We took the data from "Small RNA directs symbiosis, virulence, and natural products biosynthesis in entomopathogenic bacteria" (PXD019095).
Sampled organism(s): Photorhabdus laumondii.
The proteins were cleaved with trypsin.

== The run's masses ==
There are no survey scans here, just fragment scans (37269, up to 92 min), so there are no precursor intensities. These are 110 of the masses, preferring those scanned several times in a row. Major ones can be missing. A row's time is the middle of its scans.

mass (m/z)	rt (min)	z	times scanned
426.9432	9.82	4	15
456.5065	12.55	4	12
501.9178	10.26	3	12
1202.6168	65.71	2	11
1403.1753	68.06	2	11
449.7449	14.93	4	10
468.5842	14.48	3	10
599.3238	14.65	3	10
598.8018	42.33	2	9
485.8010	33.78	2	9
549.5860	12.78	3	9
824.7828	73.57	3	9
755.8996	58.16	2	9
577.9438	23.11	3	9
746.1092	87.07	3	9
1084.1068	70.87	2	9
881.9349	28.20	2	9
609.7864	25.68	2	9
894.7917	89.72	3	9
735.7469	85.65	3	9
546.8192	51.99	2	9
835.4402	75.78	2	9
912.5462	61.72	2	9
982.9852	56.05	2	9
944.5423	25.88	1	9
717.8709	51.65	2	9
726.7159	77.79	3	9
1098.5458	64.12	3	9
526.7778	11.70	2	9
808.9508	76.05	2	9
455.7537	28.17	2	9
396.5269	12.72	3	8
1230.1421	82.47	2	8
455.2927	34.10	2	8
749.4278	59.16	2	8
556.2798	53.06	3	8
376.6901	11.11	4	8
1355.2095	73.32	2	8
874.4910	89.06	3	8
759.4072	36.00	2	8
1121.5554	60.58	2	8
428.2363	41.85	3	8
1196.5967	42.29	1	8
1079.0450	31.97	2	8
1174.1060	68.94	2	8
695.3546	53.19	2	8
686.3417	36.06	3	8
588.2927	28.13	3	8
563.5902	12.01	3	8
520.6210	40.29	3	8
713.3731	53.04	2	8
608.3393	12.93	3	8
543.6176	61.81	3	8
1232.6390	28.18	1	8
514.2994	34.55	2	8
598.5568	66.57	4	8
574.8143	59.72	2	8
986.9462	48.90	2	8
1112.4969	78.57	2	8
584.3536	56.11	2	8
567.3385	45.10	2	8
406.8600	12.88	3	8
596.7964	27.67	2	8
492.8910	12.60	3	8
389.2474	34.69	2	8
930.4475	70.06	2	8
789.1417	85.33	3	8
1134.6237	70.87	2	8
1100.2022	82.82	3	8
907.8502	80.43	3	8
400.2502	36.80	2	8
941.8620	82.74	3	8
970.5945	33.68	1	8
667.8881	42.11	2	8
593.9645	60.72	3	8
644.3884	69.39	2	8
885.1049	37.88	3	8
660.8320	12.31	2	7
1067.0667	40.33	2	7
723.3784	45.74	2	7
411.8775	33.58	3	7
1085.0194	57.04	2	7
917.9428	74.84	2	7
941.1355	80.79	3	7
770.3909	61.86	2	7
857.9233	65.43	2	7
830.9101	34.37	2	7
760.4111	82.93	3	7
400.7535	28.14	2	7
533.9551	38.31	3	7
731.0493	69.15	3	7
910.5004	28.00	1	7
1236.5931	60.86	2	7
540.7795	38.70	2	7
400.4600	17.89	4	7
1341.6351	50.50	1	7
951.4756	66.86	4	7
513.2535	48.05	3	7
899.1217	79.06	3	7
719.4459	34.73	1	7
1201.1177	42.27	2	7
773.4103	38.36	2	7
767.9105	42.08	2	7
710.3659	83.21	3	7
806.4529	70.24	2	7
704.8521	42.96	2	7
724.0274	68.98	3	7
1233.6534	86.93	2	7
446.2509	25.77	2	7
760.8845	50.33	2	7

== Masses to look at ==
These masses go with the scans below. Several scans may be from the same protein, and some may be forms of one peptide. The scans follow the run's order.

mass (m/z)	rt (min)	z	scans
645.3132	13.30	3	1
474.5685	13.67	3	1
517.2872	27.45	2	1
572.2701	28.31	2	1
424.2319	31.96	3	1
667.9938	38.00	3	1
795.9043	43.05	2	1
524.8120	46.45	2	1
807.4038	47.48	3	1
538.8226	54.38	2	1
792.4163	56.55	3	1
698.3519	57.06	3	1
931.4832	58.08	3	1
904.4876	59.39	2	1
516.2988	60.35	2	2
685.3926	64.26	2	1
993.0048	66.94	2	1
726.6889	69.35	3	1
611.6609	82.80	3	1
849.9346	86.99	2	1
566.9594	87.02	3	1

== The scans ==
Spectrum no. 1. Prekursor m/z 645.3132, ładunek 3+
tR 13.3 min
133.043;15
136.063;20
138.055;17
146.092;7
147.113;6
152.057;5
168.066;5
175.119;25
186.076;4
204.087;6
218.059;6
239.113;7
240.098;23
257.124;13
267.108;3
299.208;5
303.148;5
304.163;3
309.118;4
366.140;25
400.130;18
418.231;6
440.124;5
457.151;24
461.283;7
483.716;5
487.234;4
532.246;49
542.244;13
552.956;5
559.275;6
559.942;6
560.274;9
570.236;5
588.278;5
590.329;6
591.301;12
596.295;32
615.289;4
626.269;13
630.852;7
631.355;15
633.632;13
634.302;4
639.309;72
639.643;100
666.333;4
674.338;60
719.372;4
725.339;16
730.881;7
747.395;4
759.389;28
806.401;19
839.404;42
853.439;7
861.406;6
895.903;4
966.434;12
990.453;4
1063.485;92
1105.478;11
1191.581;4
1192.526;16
Top hit: none found

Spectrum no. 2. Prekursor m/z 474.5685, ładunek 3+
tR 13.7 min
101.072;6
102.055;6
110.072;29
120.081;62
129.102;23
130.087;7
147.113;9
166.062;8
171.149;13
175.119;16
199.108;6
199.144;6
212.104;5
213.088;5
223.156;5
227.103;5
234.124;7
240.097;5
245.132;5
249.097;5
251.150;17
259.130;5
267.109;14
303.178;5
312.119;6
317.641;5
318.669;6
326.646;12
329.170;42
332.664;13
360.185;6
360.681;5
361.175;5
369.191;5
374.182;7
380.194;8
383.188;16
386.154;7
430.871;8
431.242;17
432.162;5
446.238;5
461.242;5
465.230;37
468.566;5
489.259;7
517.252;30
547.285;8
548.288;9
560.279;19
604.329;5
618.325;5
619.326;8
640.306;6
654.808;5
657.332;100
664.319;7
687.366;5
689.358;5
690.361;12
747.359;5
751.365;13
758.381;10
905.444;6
Top hit: LHEHFTPEQQR (confidence 0.99)
Assigned peaks: 101.072 imm(Q); 102.055 imm(E); 110.072 imm(H); 120.081 imm(F); 175.119 y1+; 199.108 int. TP; 223.156 a2+; 227.103 int. PE; 249.097 int. HE-H2O; 251.150 b2+; 259.130 b4++; 267.109 int. HE; 303.178 y2+; 329.170 y5++; 332.664 b5++; 374.182 b6-H2O++; 380.194 b3+; 383.188 b6++; 468.566 parent-H2O+++; 489.259 a4+; 517.252 b4+; 560.279 y4+; 640.306 y5-NH3+; 654.808 y10++; 657.332 y5+; 664.319 b5+; 747.359 b6-H2O+; 758.381 y6+; 905.444 y7+

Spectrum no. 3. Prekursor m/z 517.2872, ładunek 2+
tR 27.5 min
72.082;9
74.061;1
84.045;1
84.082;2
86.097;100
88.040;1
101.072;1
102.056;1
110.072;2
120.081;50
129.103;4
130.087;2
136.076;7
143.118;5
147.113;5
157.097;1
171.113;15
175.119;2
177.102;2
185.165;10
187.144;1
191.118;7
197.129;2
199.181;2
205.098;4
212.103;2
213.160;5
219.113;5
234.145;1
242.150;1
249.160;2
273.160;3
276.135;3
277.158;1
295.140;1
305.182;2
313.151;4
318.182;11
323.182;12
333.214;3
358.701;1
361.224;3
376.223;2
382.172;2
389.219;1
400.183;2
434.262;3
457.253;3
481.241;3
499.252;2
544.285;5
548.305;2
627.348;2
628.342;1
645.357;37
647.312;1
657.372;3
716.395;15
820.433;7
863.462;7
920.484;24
Top hit: IGFAPNTSVK (confidence 0.99)
Assigned peaks: 72.082 imm(V); 74.061 imm(T); 84.082 imm(K-NH3); 86.097 imm(L/I); 120.081 imm(F); 129.103 y1-H2O+; 130.087 y1-NH3+; 143.118 a2+; 147.113 y1+; 171.113 b2+; 177.102 int. GF-CO; 191.118 int. FA-CO; 205.098 int. GF; 212.103 int. PN; 219.113 int. FA; 276.135 int. GFA; 295.140 int. PNT-H2O; 313.151 int. PNT; 318.182 b3+; 323.182 y6++; 333.214 y3+; 358.701 y7++; 361.224 a4+; 389.219 b4+; 400.183 int. PNTS; 434.262 y4+; 499.252 int. PNTSV; 548.305 y5+; 627.348 y6-H2O+; 628.342 y6-H2O+ iso1; 645.357 y6+; 716.395 y7+; 863.462 y8+; 920.484 y9+

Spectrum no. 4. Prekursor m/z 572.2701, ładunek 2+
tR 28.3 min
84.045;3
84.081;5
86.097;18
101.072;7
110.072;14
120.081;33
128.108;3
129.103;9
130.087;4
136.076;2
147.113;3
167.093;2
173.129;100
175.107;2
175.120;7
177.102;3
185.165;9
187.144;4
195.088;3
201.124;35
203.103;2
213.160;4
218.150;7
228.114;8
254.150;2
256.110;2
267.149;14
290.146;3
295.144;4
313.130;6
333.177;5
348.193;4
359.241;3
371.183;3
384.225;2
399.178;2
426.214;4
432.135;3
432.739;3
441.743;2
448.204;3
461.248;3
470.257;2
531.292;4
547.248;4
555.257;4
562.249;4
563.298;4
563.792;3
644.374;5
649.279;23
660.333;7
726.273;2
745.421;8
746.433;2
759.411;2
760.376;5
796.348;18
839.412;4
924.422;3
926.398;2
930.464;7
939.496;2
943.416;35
Top hit: TVFFSNDDAK (confidence 0.99)
Assigned peaks: 84.081 imm(K-NH3); 120.081 imm(F); 129.103 y1-H2O+; 130.087 y1-NH3+; 147.113 y1+; 173.129 a2+; 201.124 b2+; 218.150 y2+; 267.149 int. FF-CO; 295.144 int. FF; 333.177 y3+; 348.193 b3+; 432.135 int. SNDD; 448.204 y4+; 562.249 y5+; 649.279 y6+; 796.348 y7+; 926.398 b8+; 943.416 y8+

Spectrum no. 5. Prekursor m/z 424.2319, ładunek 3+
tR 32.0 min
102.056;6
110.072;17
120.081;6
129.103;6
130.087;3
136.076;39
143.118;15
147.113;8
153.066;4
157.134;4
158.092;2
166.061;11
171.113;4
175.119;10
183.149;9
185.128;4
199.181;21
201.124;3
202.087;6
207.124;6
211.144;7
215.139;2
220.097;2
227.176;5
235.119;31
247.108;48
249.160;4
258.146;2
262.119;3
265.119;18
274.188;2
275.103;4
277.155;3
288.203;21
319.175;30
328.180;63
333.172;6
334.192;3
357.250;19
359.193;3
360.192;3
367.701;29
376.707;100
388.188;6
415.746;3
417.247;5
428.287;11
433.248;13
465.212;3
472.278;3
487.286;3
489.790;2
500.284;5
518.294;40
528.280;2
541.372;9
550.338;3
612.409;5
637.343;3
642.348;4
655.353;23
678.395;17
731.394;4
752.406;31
Top hit: EYLLPHTEIR (confidence 0.99)
Assigned peaks: 102.056 a1+; 110.072 imm(H); 136.076 imm(Y); 158.092 y1-NH3+; 175.119 y1+; 183.149 int. LP-CO; 199.181 int. LL-CO; 207.124 int. PH-CO; 211.144 int. LP; 227.176 int. LL; 235.119 int. PH; 249.160 int. YL-CO; 265.119 a2+; 275.103 b2-H2O+; 277.155 int. YL; 288.203 y2+; 319.175 y5-H2O++; 328.180 y5++; 367.701 y6-H2O++; 376.707 y6++; 388.188 b3-H2O+; 417.247 y3+; 433.248 y7++; 465.212 int. PHTE; 487.286 int. YLLP; 489.790 y8++; 500.284 y4-H2O+; 518.294 y4+; 637.343 y5-H2O+; 655.353 y5+; 752.406 y6+

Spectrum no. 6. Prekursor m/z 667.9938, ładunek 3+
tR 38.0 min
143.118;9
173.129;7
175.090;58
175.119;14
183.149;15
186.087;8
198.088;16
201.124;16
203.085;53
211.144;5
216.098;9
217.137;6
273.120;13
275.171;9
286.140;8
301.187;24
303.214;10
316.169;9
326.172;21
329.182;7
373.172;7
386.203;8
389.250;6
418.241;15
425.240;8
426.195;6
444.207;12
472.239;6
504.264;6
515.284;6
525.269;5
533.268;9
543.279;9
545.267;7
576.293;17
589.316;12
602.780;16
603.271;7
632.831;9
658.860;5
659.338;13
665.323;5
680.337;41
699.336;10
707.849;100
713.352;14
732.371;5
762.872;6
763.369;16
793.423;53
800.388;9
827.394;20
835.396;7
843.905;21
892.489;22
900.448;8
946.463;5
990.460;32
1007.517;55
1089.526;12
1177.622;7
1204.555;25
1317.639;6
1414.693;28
Top hit: AMLSGQPIDVYNHGNMVR (confidence 0.99)
Assigned peaks: 173.129 int. LS-CO; 175.090 a2+; 175.119 y1+; 183.149 int. PI-CO; 186.087 int. GQ; 201.124 int. LS; 203.085 b2+; 211.144 int. PI; 273.120 int. SGQ; 316.169 b3+; 326.172 int. PID; 386.203 int. LSGQ; 425.240 int. PIDV; 545.267 y9++; 576.293 y5+; 602.780 y10++; 699.336 y12-NH3++; 707.849 y12++; 713.352 y6+; 762.872 y13-H2O++; 763.369 y13-NH3++; 800.388 y14++; 827.394 y7+; 835.396 y15-NH3++; 843.905 y15++; 900.448 y16++; 990.460 y8+; 1089.526 y9+; 1204.555 y10+; 1317.639 y11+; 1414.693 y12+
Likely also present: ASGIDVIFDDRK, 2+, precursor 668.35. Ions: 216.098 b3+; 303.214 y2+; 329.182 b4+; 418.241 y3+; 444.207 b5+; 533.268 y4+; 543.279 b6+; 680.337 y5+; 793.423 y6+; 892.489 y7+; 1007.517 y8+; 1177.622 y10+

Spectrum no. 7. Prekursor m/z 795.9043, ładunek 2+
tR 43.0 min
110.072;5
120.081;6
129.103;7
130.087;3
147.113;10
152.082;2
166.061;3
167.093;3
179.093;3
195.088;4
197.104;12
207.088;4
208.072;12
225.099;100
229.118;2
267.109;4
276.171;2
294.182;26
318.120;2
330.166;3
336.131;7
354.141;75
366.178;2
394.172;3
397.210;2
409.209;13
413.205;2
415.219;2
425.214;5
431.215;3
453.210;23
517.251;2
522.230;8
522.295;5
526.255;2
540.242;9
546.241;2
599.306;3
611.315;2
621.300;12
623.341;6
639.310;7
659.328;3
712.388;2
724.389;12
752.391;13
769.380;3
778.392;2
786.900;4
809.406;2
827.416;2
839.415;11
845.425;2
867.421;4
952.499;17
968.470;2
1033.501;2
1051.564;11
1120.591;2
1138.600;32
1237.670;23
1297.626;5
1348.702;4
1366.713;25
Top hit: SHEVSVIDTTIDFK (confidence 0.99)
Assigned peaks: 110.072 imm(H); 120.081 imm(F); 129.103 y1-H2O+; 130.087 y1-NH3+; 147.113 y1+; 197.104 a2+; 207.088 b2-H2O+; 225.099 b2+; 229.118 int. EV; 267.109 int. HE; 276.171 y2-H2O+; 294.182 y2+; 330.166 int. IDT; 336.131 b3-H2O+; 354.141 b3+; 366.178 int. HEV; 409.209 y3+; 415.219 int. EVSV; 425.214 a4+; 431.215 int. IDTT; 453.210 b4+; 522.230 b5-H2O+; 522.295 y4+; 526.255 b10-H2O++; 540.242 b5+; 611.315 a6+; 621.300 b6-H2O+; 623.341 y5+; 639.310 b6+; 724.389 y6+; 752.391 b7+; 786.900 parent-H2O++; 839.415 y7+; 867.421 b8+; 952.499 y8+; 968.470 b9+; 1051.564 y9+; 1120.591 y10-H2O+; 1138.600 y10+; 1237.670 y11+; 1297.626 b12+; 1348.702 y12-H2O+; 1366.713 y12+

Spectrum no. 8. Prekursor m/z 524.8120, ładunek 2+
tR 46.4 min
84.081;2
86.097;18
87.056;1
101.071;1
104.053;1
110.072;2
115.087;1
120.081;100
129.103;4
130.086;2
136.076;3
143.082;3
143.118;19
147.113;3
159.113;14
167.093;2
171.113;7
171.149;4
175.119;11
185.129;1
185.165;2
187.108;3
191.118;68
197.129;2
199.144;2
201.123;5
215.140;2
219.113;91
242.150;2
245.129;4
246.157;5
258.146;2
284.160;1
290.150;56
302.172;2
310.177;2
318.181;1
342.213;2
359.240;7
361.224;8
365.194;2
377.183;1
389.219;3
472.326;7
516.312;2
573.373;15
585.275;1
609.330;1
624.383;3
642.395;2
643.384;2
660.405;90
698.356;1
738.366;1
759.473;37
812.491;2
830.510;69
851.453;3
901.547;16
Top hit: FAAVSTLLAR (confidence 0.99)
Assigned peaks: 86.097 imm(L/I); 115.087 int. AA-CO; 120.081 imm(F); 143.082 int. AA; 143.118 int. AV-CO; 159.113 int. VS-CO; 171.113 int. AV; 175.119 y1+; 185.129 int. LA; 187.108 int. VS; 191.118 a2+; 197.129 int. TL-H2O; 215.140 int. TL; 219.113 b2+; 242.150 int. AAV; 246.157 y2+; 258.146 int. AVS; 284.160 int. STL-H2O; 290.150 b3+; 302.172 int. STL; 342.213 y3-NH3+; 359.240 y3+; 361.224 a4+; 389.219 b4+; 472.326 y4+; 573.373 y5+; 642.395 y6-H2O+; 643.384 y6-NH3+; 660.405 y6+; 759.473 y7+; 830.510 y8+; 901.547 y9+

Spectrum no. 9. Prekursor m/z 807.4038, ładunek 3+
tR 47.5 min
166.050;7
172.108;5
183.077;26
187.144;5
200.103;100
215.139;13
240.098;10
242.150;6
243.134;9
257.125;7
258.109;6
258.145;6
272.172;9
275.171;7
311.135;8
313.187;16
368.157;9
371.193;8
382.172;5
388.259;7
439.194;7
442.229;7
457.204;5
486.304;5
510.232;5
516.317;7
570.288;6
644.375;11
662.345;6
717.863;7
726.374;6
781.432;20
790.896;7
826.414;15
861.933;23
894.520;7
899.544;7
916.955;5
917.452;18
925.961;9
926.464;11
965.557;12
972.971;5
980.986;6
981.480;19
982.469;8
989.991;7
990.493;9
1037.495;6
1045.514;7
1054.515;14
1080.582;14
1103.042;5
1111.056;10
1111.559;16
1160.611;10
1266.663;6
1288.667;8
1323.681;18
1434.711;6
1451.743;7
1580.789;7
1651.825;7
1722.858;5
Top hit: AQIEQQAAEQGWDALHQQLQK (confidence 0.99)
Assigned peaks: 172.108 a2+; 183.077 b2-NH3+; 200.103 b2+; 215.139 int. IE-CO; 240.098 int. EQ-H2O; 242.150 int. QI; 243.134 int. IE; 257.125 int. QQ; 258.109 int. EQ; 258.145 y2-NH3+; 275.171 y2+; 313.187 b3+; 371.193 int. QIE; 388.259 y3+; 442.229 b4+; 457.204 int. EQQA; 516.317 y4+; 570.288 b5+; 644.375 y5+; 662.345 y11++; 717.863 y12-NH3++; 726.374 y12++; 781.432 y6+; 790.896 y13++; 826.414 y14++; 861.933 y15++; 894.520 y7+; 916.955 y16-H2O++; 917.452 y16-NH3++; 925.961 y16++; 926.464 y16++ iso1; 965.557 y8+; 980.986 y17-H2O++; 981.480 y17-NH3++; 989.991 y17++; 990.493 y17++ iso1; 1045.514 y18-H2O++; 1054.515 y18++; 1080.582 y9+; 1111.056 y19++; 1111.559 y19++ iso1; 1266.663 y10+; 1323.681 y11+; 1434.711 y12-NH3+; 1451.743 y12+; 1580.789 y13+; 1651.825 y14+; 1722.858 y15+

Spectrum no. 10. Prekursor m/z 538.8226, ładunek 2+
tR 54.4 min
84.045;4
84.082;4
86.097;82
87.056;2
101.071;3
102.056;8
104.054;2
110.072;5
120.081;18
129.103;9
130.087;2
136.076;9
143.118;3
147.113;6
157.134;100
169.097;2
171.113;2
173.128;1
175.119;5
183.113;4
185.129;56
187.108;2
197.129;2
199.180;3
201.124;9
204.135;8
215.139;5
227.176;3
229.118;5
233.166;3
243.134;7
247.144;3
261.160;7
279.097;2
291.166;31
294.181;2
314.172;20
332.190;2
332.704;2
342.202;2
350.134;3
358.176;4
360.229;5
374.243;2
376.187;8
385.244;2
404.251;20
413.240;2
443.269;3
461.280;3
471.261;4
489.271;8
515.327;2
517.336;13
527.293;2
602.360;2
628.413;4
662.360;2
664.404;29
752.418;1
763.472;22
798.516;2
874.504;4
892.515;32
Top hit: ALEVFLISGK (confidence 0.99)
Assigned peaks: 84.045 imm(E-H2O); 84.082 imm(K-NH3); 86.097 imm(L/I); 102.056 imm(E); 120.081 imm(F); 129.103 y1-H2O+; 130.087 y1-NH3+; 147.113 y1+; 157.134 a2+; 173.128 int. IS-CO; 183.113 int. IS-H2O; 185.129 b2+; 187.108 y2-NH3+; 199.180 int. LI-CO; 201.124 int. IS; 204.135 y2+; 215.139 int. LE-CO; 227.176 int. LI; 229.118 int. EV; 233.166 int. FL-CO; 243.134 int. LE; 247.144 int. VF; 261.160 int. FL; 291.166 y3+; 314.172 b3+; 332.704 y6++; 342.202 int. LEV; 358.176 int. EVF-H2O; 360.229 int. VFL; 374.243 int. FLI; 376.187 int. EVF; 385.244 a4+; 404.251 y4+; 413.240 b4+; 461.280 int. FLIS; 489.271 int. LEVF; 517.336 y5+; 664.404 y6+; 763.472 y7+; 874.504 y8-H2O+; 892.515 y8+

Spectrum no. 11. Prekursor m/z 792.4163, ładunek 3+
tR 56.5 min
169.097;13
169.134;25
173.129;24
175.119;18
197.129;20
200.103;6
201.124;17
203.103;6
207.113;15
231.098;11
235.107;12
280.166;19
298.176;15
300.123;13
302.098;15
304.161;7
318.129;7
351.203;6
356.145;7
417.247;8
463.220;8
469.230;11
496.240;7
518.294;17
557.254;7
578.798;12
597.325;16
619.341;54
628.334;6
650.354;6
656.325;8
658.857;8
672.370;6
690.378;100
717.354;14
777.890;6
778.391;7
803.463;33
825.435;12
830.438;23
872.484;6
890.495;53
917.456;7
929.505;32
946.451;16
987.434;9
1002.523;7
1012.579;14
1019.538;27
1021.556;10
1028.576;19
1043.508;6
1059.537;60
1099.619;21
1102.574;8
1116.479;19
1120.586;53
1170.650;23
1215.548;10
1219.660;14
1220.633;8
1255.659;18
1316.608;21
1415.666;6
Top hit: not identified
Seems to contain ions of: GDEIAAVVLQVDAER, 2+, precursor 792.92. Ions: 175.119 y1+; 302.098 b3+; 304.161 y2+; 557.254 b6+; 656.325 b7+; 717.354 y6+; 830.438 y7+; 929.505 y8+; 1028.576 y9+; 1099.619 y10+; 1170.650 y11+

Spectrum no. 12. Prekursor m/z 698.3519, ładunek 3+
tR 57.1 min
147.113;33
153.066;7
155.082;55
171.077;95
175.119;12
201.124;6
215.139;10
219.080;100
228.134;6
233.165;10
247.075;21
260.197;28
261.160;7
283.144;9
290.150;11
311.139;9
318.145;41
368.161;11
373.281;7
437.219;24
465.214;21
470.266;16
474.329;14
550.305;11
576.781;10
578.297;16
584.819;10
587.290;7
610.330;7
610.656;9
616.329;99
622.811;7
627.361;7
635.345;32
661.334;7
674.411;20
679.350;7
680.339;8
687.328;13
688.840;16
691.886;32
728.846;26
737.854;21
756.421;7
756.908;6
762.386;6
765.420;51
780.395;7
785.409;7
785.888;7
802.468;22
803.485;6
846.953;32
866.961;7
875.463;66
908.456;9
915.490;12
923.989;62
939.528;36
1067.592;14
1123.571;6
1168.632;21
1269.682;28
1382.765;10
Top hit: DMPGYFLTTQHQAETLLK (confidence 0.99)
Assigned peaks: 147.113 y1+; 155.082 int. PG; 215.139 int. LT; 219.080 a2+; 233.165 int. FL-CO; 247.075 b2+; 260.197 y2+; 261.160 int. FL; 283.144 int. YF-CO; 311.139 int. YF; 318.145 int. PGY; 368.161 int. GYF; 373.281 y3+; 465.214 int. PGYF; 470.266 y8++; 474.329 y4+; 578.297 int. PGYFL; 584.819 y10++; 616.329 y16+++; 635.345 y11++; 674.411 y6+; 679.350 int. PGYFLT; 691.886 y12++; 756.421 y13-H2O++; 756.908 y13-NH3++; 765.420 y13++; 802.468 y7+; 803.485 y7+ iso1; 846.953 y14++; 875.463 y15++; 923.989 y16++; 939.528 y8+; 1067.592 y9+; 1168.632 y10+; 1269.682 y11+; 1382.765 y12+

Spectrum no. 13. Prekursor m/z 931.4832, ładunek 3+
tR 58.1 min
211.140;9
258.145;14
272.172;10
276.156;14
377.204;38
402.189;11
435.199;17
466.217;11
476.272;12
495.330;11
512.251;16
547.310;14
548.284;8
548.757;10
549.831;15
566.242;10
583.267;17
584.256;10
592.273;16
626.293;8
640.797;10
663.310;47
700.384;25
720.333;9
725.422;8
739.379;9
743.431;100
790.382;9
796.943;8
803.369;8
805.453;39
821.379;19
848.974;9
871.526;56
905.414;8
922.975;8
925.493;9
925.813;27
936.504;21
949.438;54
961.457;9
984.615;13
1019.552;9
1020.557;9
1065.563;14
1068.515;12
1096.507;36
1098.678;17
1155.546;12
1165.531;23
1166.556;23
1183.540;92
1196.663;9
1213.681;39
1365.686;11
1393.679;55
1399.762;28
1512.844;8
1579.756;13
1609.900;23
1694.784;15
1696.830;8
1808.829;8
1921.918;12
Top hit: RYDLDGTQFSPLWDNIKPVAVTEK (confidence 0.99)
Assigned peaks: 211.140 int. PL; 258.145 y2-H2O+; 276.156 y2+; 377.204 y3+; 402.189 b7-H2O++; 435.199 b3+; 466.217 b8-H2O++; 476.272 y4+; 512.251 int. PLWD; 547.310 y5+; 548.284 b4+; 548.757 b9++; 549.831 y10++; 583.267 b10-H2O++; 592.273 b10++; 626.293 int. PLWDN; 640.797 b11++; 663.310 b5+; 700.384 y12++; 720.333 b6+; 725.422 y7-H2O+; 739.379 int. PLWDNI; 743.431 y7+; 790.382 b13++; 796.943 y14-NH3++; 803.369 b7-H2O+; 805.453 y14++; 821.379 b7+; 848.974 y15++; 871.526 y8+; 925.813 parent-NH3+++; 949.438 b8+; 961.457 b16++; 984.615 y9+; 1065.563 y19++; 1068.515 a9+; 1096.507 b9+; 1155.546 a10+; 1165.531 b10-H2O+; 1183.540 b10+; 1196.663 y11-NH3+; 1213.681 y11+; 1365.686 a12+; 1393.679 b12+; 1399.762 y12+; 1512.844 y13+; 1579.756 b13+; 1609.900 y14+; 1694.784 b14+; 1808.829 b15+; 1921.918 b16+

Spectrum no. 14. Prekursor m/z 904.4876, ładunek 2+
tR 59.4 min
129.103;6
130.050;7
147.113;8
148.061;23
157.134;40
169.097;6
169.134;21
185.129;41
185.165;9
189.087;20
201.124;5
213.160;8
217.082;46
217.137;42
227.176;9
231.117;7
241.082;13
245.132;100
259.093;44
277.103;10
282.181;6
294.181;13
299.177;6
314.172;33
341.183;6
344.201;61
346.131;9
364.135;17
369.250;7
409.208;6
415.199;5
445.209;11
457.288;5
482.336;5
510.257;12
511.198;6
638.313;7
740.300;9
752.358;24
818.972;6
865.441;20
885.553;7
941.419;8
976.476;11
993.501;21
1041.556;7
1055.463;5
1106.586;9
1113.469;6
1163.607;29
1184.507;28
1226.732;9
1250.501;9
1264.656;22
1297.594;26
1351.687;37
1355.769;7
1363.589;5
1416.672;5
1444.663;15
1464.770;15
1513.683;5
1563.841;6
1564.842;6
Top hit: LMVLSTGIQLNQTDFK (confidence 0.99)
Assigned peaks: 129.103 y1-H2O+; 147.113 y1+; 185.165 int. VL-CO; 189.087 int. ST; 201.124 int. LS; 213.160 int. VL; 217.082 int. TD; 217.137 a2+; 231.117 int. MV; 245.132 b2+; 294.181 y2+; 299.177 int. GIQ; 344.201 b3+; 409.208 y3+; 457.288 b4+; 510.257 y4+; 638.313 y5+; 752.358 y6+; 865.441 y7+; 976.476 y8-NH3+; 993.501 y8+; 1106.586 y9+; 1163.607 y10+; 1264.656 y11+; 1351.687 y12+; 1464.770 y13+; 1563.841 y14+; 1564.842 y14+ iso1
Likely also present: ALEMIDMHGGELFSEE, 2+, precursor 904.40. Ions: 148.061 y1+; 185.129 b2+; 277.103 y2+; 314.172 b3+; 364.135 y3+; 445.209 b4+; 511.198 y4+; 941.419 b8+; 1055.463 b10+; 1184.507 b11+; 1250.501 y11+; 1297.594 b12+; 1363.589 y12+; 1444.663 b13+

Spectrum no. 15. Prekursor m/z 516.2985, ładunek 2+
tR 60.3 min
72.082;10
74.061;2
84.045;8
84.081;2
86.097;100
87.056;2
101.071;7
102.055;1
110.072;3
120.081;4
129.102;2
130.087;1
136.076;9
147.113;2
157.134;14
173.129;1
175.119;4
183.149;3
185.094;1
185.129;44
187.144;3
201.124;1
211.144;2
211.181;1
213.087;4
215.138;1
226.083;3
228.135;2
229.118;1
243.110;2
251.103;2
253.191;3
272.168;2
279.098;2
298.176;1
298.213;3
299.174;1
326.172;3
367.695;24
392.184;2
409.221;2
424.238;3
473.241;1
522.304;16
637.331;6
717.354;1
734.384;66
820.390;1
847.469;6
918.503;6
Top hit: IAIPDLFSR (confidence 0.99)
Assigned peaks: 86.097 imm(L/I); 120.081 imm(F); 157.134 a2+; 175.119 y1+; 183.149 int. IP-CO; 185.094 int. PD-CO; 185.129 b2+; 201.124 int. DL-CO; 211.144 int. IP; 213.087 int. PD; 229.118 int. DL; 298.213 b3+; 326.172 int. IPD; 367.695 y6++; 409.221 y3+; 424.238 y7++; 473.241 int. PDLF; 522.304 y4+; 637.331 y5+; 717.354 y6-NH3+; 734.384 y6+; 847.469 y7+; 918.503 y8+

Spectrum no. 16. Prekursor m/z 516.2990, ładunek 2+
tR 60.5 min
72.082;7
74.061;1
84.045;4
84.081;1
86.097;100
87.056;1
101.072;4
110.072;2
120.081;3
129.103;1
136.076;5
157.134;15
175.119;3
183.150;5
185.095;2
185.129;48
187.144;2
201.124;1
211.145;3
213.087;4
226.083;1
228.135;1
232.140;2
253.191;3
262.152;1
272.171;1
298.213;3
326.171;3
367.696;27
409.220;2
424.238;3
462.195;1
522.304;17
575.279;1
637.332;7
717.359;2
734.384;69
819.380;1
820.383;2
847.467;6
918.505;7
The same precursor as scan 15 and at about the same time. The peaks in common include scan 15's y3+, y4+, y5+, y6+, y6++, y7+, y7++ and y8+.
Top hit: IAIPDLFSR (confidence 0.99)
Assigned peaks: 86.097 imm(L/I); 120.081 imm(F); 157.134 a2+; 175.119 y1+; 183.150 int. IP-CO; 185.095 int. PD-CO; 185.129 b2+; 211.145 int. IP; 213.087 int. PD; 262.152 y2+; 298.213 b3+; 326.171 int. IPD; 367.696 y6++; 409.220 y3+; 424.238 y7++; 522.304 y4+; 637.332 y5+; 717.359 y6-NH3+; 734.384 y6+; 847.467 y7+; 918.505 y8+

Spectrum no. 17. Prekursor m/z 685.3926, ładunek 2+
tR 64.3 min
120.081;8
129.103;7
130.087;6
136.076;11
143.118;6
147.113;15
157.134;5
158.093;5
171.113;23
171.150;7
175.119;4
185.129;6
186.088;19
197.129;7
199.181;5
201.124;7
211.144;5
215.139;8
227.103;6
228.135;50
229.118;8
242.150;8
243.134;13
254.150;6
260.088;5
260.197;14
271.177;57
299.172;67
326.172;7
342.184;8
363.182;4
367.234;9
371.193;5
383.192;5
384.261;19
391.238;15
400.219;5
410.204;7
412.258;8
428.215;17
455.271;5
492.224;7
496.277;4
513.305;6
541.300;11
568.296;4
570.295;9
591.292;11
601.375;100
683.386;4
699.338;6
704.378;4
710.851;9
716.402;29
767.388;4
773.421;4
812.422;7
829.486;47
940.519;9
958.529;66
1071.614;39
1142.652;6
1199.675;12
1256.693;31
Top hit: IGGALEIDPLMLK (confidence 0.99)
Assigned peaks: 129.103 y1-H2O+; 130.087 y1-NH3+; 143.118 a2+; 147.113 y1+; 157.134 int. AL-CO; 171.113 b2+; 185.129 int. AL; 186.088 int. GGA; 201.124 int. ID-CO; 211.144 int. PL; 215.139 int. LE-CO; 228.135 b3+; 229.118 int. ID; 242.150 int. GAL; 243.134 int. LE; 260.197 y2+; 271.177 a4+; 299.172 b4+; 326.172 int. IDP; 342.184 int. PLM; 371.193 int. GALE; 384.261 a5+; 391.238 y3+; 412.258 b5+; 455.271 int. PLML; 513.305 a6+; 541.300 b6+; 601.375 y5+; 716.402 y6+; 829.486 y7+; 940.519 y8-H2O+; 958.529 y8+; 1071.614 y9+; 1142.652 y10+; 1199.675 y11+; 1256.693 y12+
Likely also present: VVPELTFSYDNSLVEGMR, 3+, precursor 686.01. Ions: 175.119 y1+; 363.182 y3+; 492.224 y4+; 591.292 y5+; 704.378 y6+

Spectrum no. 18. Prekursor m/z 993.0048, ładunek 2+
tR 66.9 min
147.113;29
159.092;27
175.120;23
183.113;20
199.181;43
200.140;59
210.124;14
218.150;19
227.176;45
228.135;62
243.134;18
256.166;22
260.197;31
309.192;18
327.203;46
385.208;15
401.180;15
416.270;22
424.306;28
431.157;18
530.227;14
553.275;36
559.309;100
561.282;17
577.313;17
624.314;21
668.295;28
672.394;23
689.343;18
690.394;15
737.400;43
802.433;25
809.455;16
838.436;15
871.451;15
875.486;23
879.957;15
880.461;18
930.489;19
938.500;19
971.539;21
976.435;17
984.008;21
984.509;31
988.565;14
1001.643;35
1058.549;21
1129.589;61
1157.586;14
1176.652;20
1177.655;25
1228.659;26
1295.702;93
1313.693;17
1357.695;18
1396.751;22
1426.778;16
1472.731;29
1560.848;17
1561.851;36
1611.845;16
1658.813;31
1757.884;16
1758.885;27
Top hit: QVVWDEVAQQLQDEVAK (confidence 0.99)
Assigned peaks: 147.113 y1+; 159.092 imm(W); 200.140 a2+; 210.124 b2-H2O+; 218.150 y2+; 228.135 b2+; 309.192 b3-H2O+; 327.203 b3+; 401.180 int. VWD; 431.157 int. WDE; 530.227 int. VWDE; 689.343 y6+; 802.433 y7+; 930.489 y8+; 984.008 parent-H2O++; 984.509 parent-H2O++ iso1; 1058.549 y9+; 1129.589 y10+; 1228.659 y11+; 1357.695 y12+; 1472.731 y13+; 1658.813 y14+; 1757.884 y15+; 1758.885 y15+ iso1
Likely also present: LLFGSATPFIEHIPSDLK, 2+, precursor 993.04. Ions: 227.176 b2+; 260.197 y2+; 559.309 y5+; 672.394 y6+; 809.455 y7+; 938.500 y8+; 1295.702 y11+; 1313.693 b12+; 1396.751 y12+; 1426.778 b13+; 1611.845 y15+

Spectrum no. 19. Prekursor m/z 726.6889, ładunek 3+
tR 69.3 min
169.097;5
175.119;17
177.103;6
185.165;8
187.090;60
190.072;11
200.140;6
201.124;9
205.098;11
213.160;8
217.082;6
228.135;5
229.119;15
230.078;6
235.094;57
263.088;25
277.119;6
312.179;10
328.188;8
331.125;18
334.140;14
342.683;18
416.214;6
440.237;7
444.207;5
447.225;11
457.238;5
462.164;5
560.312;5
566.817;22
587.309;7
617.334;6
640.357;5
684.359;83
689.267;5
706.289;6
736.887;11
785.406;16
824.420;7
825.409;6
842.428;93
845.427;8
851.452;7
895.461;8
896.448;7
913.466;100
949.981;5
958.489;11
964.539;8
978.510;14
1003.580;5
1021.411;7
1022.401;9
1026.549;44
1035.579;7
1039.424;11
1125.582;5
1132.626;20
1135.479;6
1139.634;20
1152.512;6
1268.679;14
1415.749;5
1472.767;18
Top hit: unassigned

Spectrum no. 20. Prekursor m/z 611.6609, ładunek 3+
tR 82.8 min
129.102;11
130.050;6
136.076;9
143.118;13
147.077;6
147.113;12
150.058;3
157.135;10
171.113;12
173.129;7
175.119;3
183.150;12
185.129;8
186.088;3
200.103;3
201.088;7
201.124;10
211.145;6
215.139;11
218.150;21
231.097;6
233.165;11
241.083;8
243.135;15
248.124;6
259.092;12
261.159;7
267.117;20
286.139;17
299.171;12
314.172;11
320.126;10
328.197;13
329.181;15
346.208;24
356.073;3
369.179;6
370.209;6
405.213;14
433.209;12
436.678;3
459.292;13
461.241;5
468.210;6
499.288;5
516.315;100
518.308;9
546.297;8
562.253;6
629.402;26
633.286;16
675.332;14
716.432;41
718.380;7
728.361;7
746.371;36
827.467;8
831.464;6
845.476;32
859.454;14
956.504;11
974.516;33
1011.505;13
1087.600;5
Top hit: LGDFIEAIEESLGIQAK (confidence 0.99)
Assigned peaks: 129.102 y1-H2O+; 143.118 a2+; 147.113 y1+; 157.135 int. AI-CO; 171.113 b2+; 185.129 int. AI; 200.103 int. QA; 201.088 int. EA; 201.124 y2-NH3+; 215.139 int. IE-CO; 218.150 y2+; 231.097 int. EE-CO; 233.165 int. FI-CO; 241.083 int. EE-H2O; 243.135 int. IE; 259.092 int. EE; 261.159 int. FI; 286.139 b3+; 299.171 int. GIQ; 314.172 int. IEA; 320.126 int. GDF; 328.197 y3-H2O+; 329.181 y3-NH3+; 346.208 y3+; 370.209 int. GIQA; 405.213 a4+; 433.209 b4+; 459.292 y4+; 461.241 int. FIEA; 499.288 y5-NH3+; 516.315 y5+; 546.297 b5+; 629.402 y6+; 675.332 b6+; 716.432 y7+; 718.380 a7+; 728.361 b7-H2O+; 746.371 b7+; 827.467 y8-H2O+; 831.464 a8+; 845.476 y8+; 859.454 b8+; 956.504 y9-H2O+; 974.516 y9+; 1087.600 y10+

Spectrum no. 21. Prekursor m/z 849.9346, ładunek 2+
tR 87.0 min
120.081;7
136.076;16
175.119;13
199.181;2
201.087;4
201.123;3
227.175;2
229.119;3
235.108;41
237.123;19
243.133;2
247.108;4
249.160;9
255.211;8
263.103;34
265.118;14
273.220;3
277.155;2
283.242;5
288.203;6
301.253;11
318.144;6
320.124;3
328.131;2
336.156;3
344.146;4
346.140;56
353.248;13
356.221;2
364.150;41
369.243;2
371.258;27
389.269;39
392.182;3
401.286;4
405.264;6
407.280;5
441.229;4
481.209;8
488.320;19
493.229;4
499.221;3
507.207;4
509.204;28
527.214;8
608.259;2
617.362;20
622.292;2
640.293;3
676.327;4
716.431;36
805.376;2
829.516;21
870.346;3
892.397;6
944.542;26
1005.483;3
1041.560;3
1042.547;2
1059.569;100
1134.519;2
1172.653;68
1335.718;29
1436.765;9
Top hit: DFTYIDDIVESIIR (confidence 0.99)
Assigned peaks: 120.081 imm(F); 136.076 imm(Y); 175.119 y1+; 199.181 int. II-CO; 201.123 int. SI; 227.175 int. II; 229.119 int. ID; 235.108 a2+; 237.123 int. TY-CO; 247.108 int. TY-H2O; 249.160 int. YI-CO; 263.103 b2+; 265.118 int. TY; 277.155 int. YI; 288.203 y2+; 336.156 a3+; 344.146 int. IDD; 346.140 b3-H2O+; 364.150 b3+; 392.182 int. YID; 401.286 y3+; 488.320 y4+; 493.229 int. TYID; 499.221 a4+; 507.207 int. YIDD; 509.204 b4-H2O+; 527.214 b4+; 617.362 y5+; 622.292 b5-H2O+; 640.293 b5+; 716.431 y6+; 829.516 y7+; 870.346 b7+; 944.542 y8+; 1041.560 y9-H2O+; 1042.547 y9-NH3+; 1059.569 y9+; 1172.653 y10+; 1335.718 y11+; 1436.765 y12+

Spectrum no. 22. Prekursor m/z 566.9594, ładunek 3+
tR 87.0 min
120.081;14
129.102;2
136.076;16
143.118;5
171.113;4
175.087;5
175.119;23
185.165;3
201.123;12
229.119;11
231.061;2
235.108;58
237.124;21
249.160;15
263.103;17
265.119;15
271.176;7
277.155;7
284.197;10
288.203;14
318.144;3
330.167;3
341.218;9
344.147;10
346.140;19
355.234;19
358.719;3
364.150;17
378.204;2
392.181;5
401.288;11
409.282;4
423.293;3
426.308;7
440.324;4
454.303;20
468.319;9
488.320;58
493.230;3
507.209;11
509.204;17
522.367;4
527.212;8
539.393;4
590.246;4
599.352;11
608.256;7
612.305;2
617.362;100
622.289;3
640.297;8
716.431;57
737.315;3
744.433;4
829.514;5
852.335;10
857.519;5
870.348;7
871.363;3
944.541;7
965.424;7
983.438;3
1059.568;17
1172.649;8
The same neutral mass as scan 21, at another charge and at about the same time. Recurring here: scan 21's y3+, y4+, y5+, y6+, y7+, y8+, y9+ and y10+.
Top hit: DFTYIDDIVESIIR (confidence 0.99)
Assigned peaks: 120.081 imm(F); 136.076 imm(Y); 175.119 y1+; 201.123 int. SI; 229.119 int. ID; 231.061 int. DD; 235.108 a2+; 237.124 int. TY-CO; 249.160 int. YI-CO; 263.103 b2+; 265.119 int. TY; 271.176 y2-NH3+; 277.155 int. YI; 288.203 y2+; 330.167 int. ESI; 344.147 int. IDD; 346.140 b3-H2O+; 358.719 y6++; 364.150 b3+; 378.204 int. TYI; 392.181 int. YID; 401.288 y3+; 488.320 y4+; 493.230 int. TYID; 507.209 int. YIDD; 509.204 b4-H2O+; 527.212 b4+; 599.352 y5-H2O+; 612.305 a5+; 617.362 y5+; 622.289 b5-H2O+; 640.297 b5+; 716.431 y6+; 737.315 b6-H2O+; 829.514 y7+; 852.335 b7-H2O+; 870.348 b7+; 871.363 b7+ iso1; 944.541 y8+; 965.424 b8-H2O+; 983.438 b8+; 1059.568 y9+; 1172.649 y10+

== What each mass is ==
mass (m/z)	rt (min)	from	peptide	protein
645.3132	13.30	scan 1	unknown	-
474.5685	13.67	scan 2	LHEHFTPEQQR	TIM barrel protein (A0A6L9JMH0)
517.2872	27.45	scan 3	IGFAPNTSVK	NAD-dependent epimerase/dehydratase family protein (A0A6L9JML4)
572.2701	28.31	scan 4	TVFFSNDDAK	Uncharacterized protein (A0A6L9JSI1)
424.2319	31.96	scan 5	EYLLPHTEIR	Cobalt-factor II C(20)-methyltransferase (A0A6L9JRH0)
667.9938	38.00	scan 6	AMLSGQPIDVYNHGNMVR	NAD-dependent epimerase/dehydratase family protein (A0A6L9JML4)
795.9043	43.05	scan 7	SHEVSVIDTTIDFK	Uncharacterized protein (A0A6L9JSI1)
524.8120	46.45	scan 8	FAAVSTLLAR	Cobalt-factor II C(20)-methyltransferase (A0A6L9JRH0)
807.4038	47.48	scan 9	AQIEQQAAEQGWDALHQQLQK	miaA
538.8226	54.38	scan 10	ALEVFLISGK	miaA
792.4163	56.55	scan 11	unknown	-
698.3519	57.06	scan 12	DMPGYFLTTQHQAETLLK	TIM barrel protein (A0A6L9JMH0)
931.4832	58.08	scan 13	RYDLDGTQFSPLWDNIKPVAVTEK	DUF2491 family protein (A0A6L9JQ69)
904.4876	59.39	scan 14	LMVLSTGIQLNQTDFK	DUF2491 family protein (A0A6L9JQ69)
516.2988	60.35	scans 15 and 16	IAIPDLFSR	NAD-dependent epimerase/dehydratase family protein (A0A6L9JML4)
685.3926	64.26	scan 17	IGGALEIDPLMLK	DUF2491 family protein (A0A6L9JQ69)
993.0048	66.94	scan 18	QVVWDEVAQQLQDEVAK	Cobalt-factor II C(20)-methyltransferase (A0A6L9JRH0)
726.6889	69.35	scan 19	unknown	-
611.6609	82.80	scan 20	LGDFIEAIEESLGIQAK	NAD-dependent epimerase/dehydratase family protein (A0A6L9JML4)
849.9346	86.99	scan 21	DFTYIDDIVESIIR	NAD-dependent epimerase/dehydratase family protein (A0A6L9JML4)
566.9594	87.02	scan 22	DFTYIDDIVESIIR	NAD-dependent epimerase/dehydratase family protein (A0A6L9JML4)

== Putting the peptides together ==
- Scans 2 and 12: 2 peptides of TIM barrel protein (GPY51_17385, A0A6L9JMH0). These scans cover residues 109-119 and 149-166 of its 259 residues.
- Scans 3, 6, 15, 16, 20, 21 and 22: 5 peptides of NAD-dependent epimerase/dehydratase family protein (GPY51_17435, A0A6L9JML4). These scans cover residues 66-74, 199-230, 269-285 and 310-319 of its 337 residues.
- Scans 4 and 7: 2 peptides of Uncharacterized protein (GPY51_24160, A0A6L9JSI1). These scans cover residues 40-63 of its 105 residues.
- Scans 5, 8 and 18: 3 peptides of Cobalt-factor II C(20)-methyltransferase (GPY51_10625, A0A6L9JRH0). These scans cover residues 51-60, 74-90 and 179-188 of its 237 residues.
- Scans 9 and 10: 2 peptides of tRNA dimethylallyltransferase (miaA, Q7MAX8). These scans cover residues 131-151 and 171-180 of its 313 residues.
- Scans 13, 14 and 17: 3 peptides of DUF2491 family protein (GPY51_15475, A0A6L9JQ69). These scans cover residues 33-45, 133-156 and 202-217 of its 220 residues.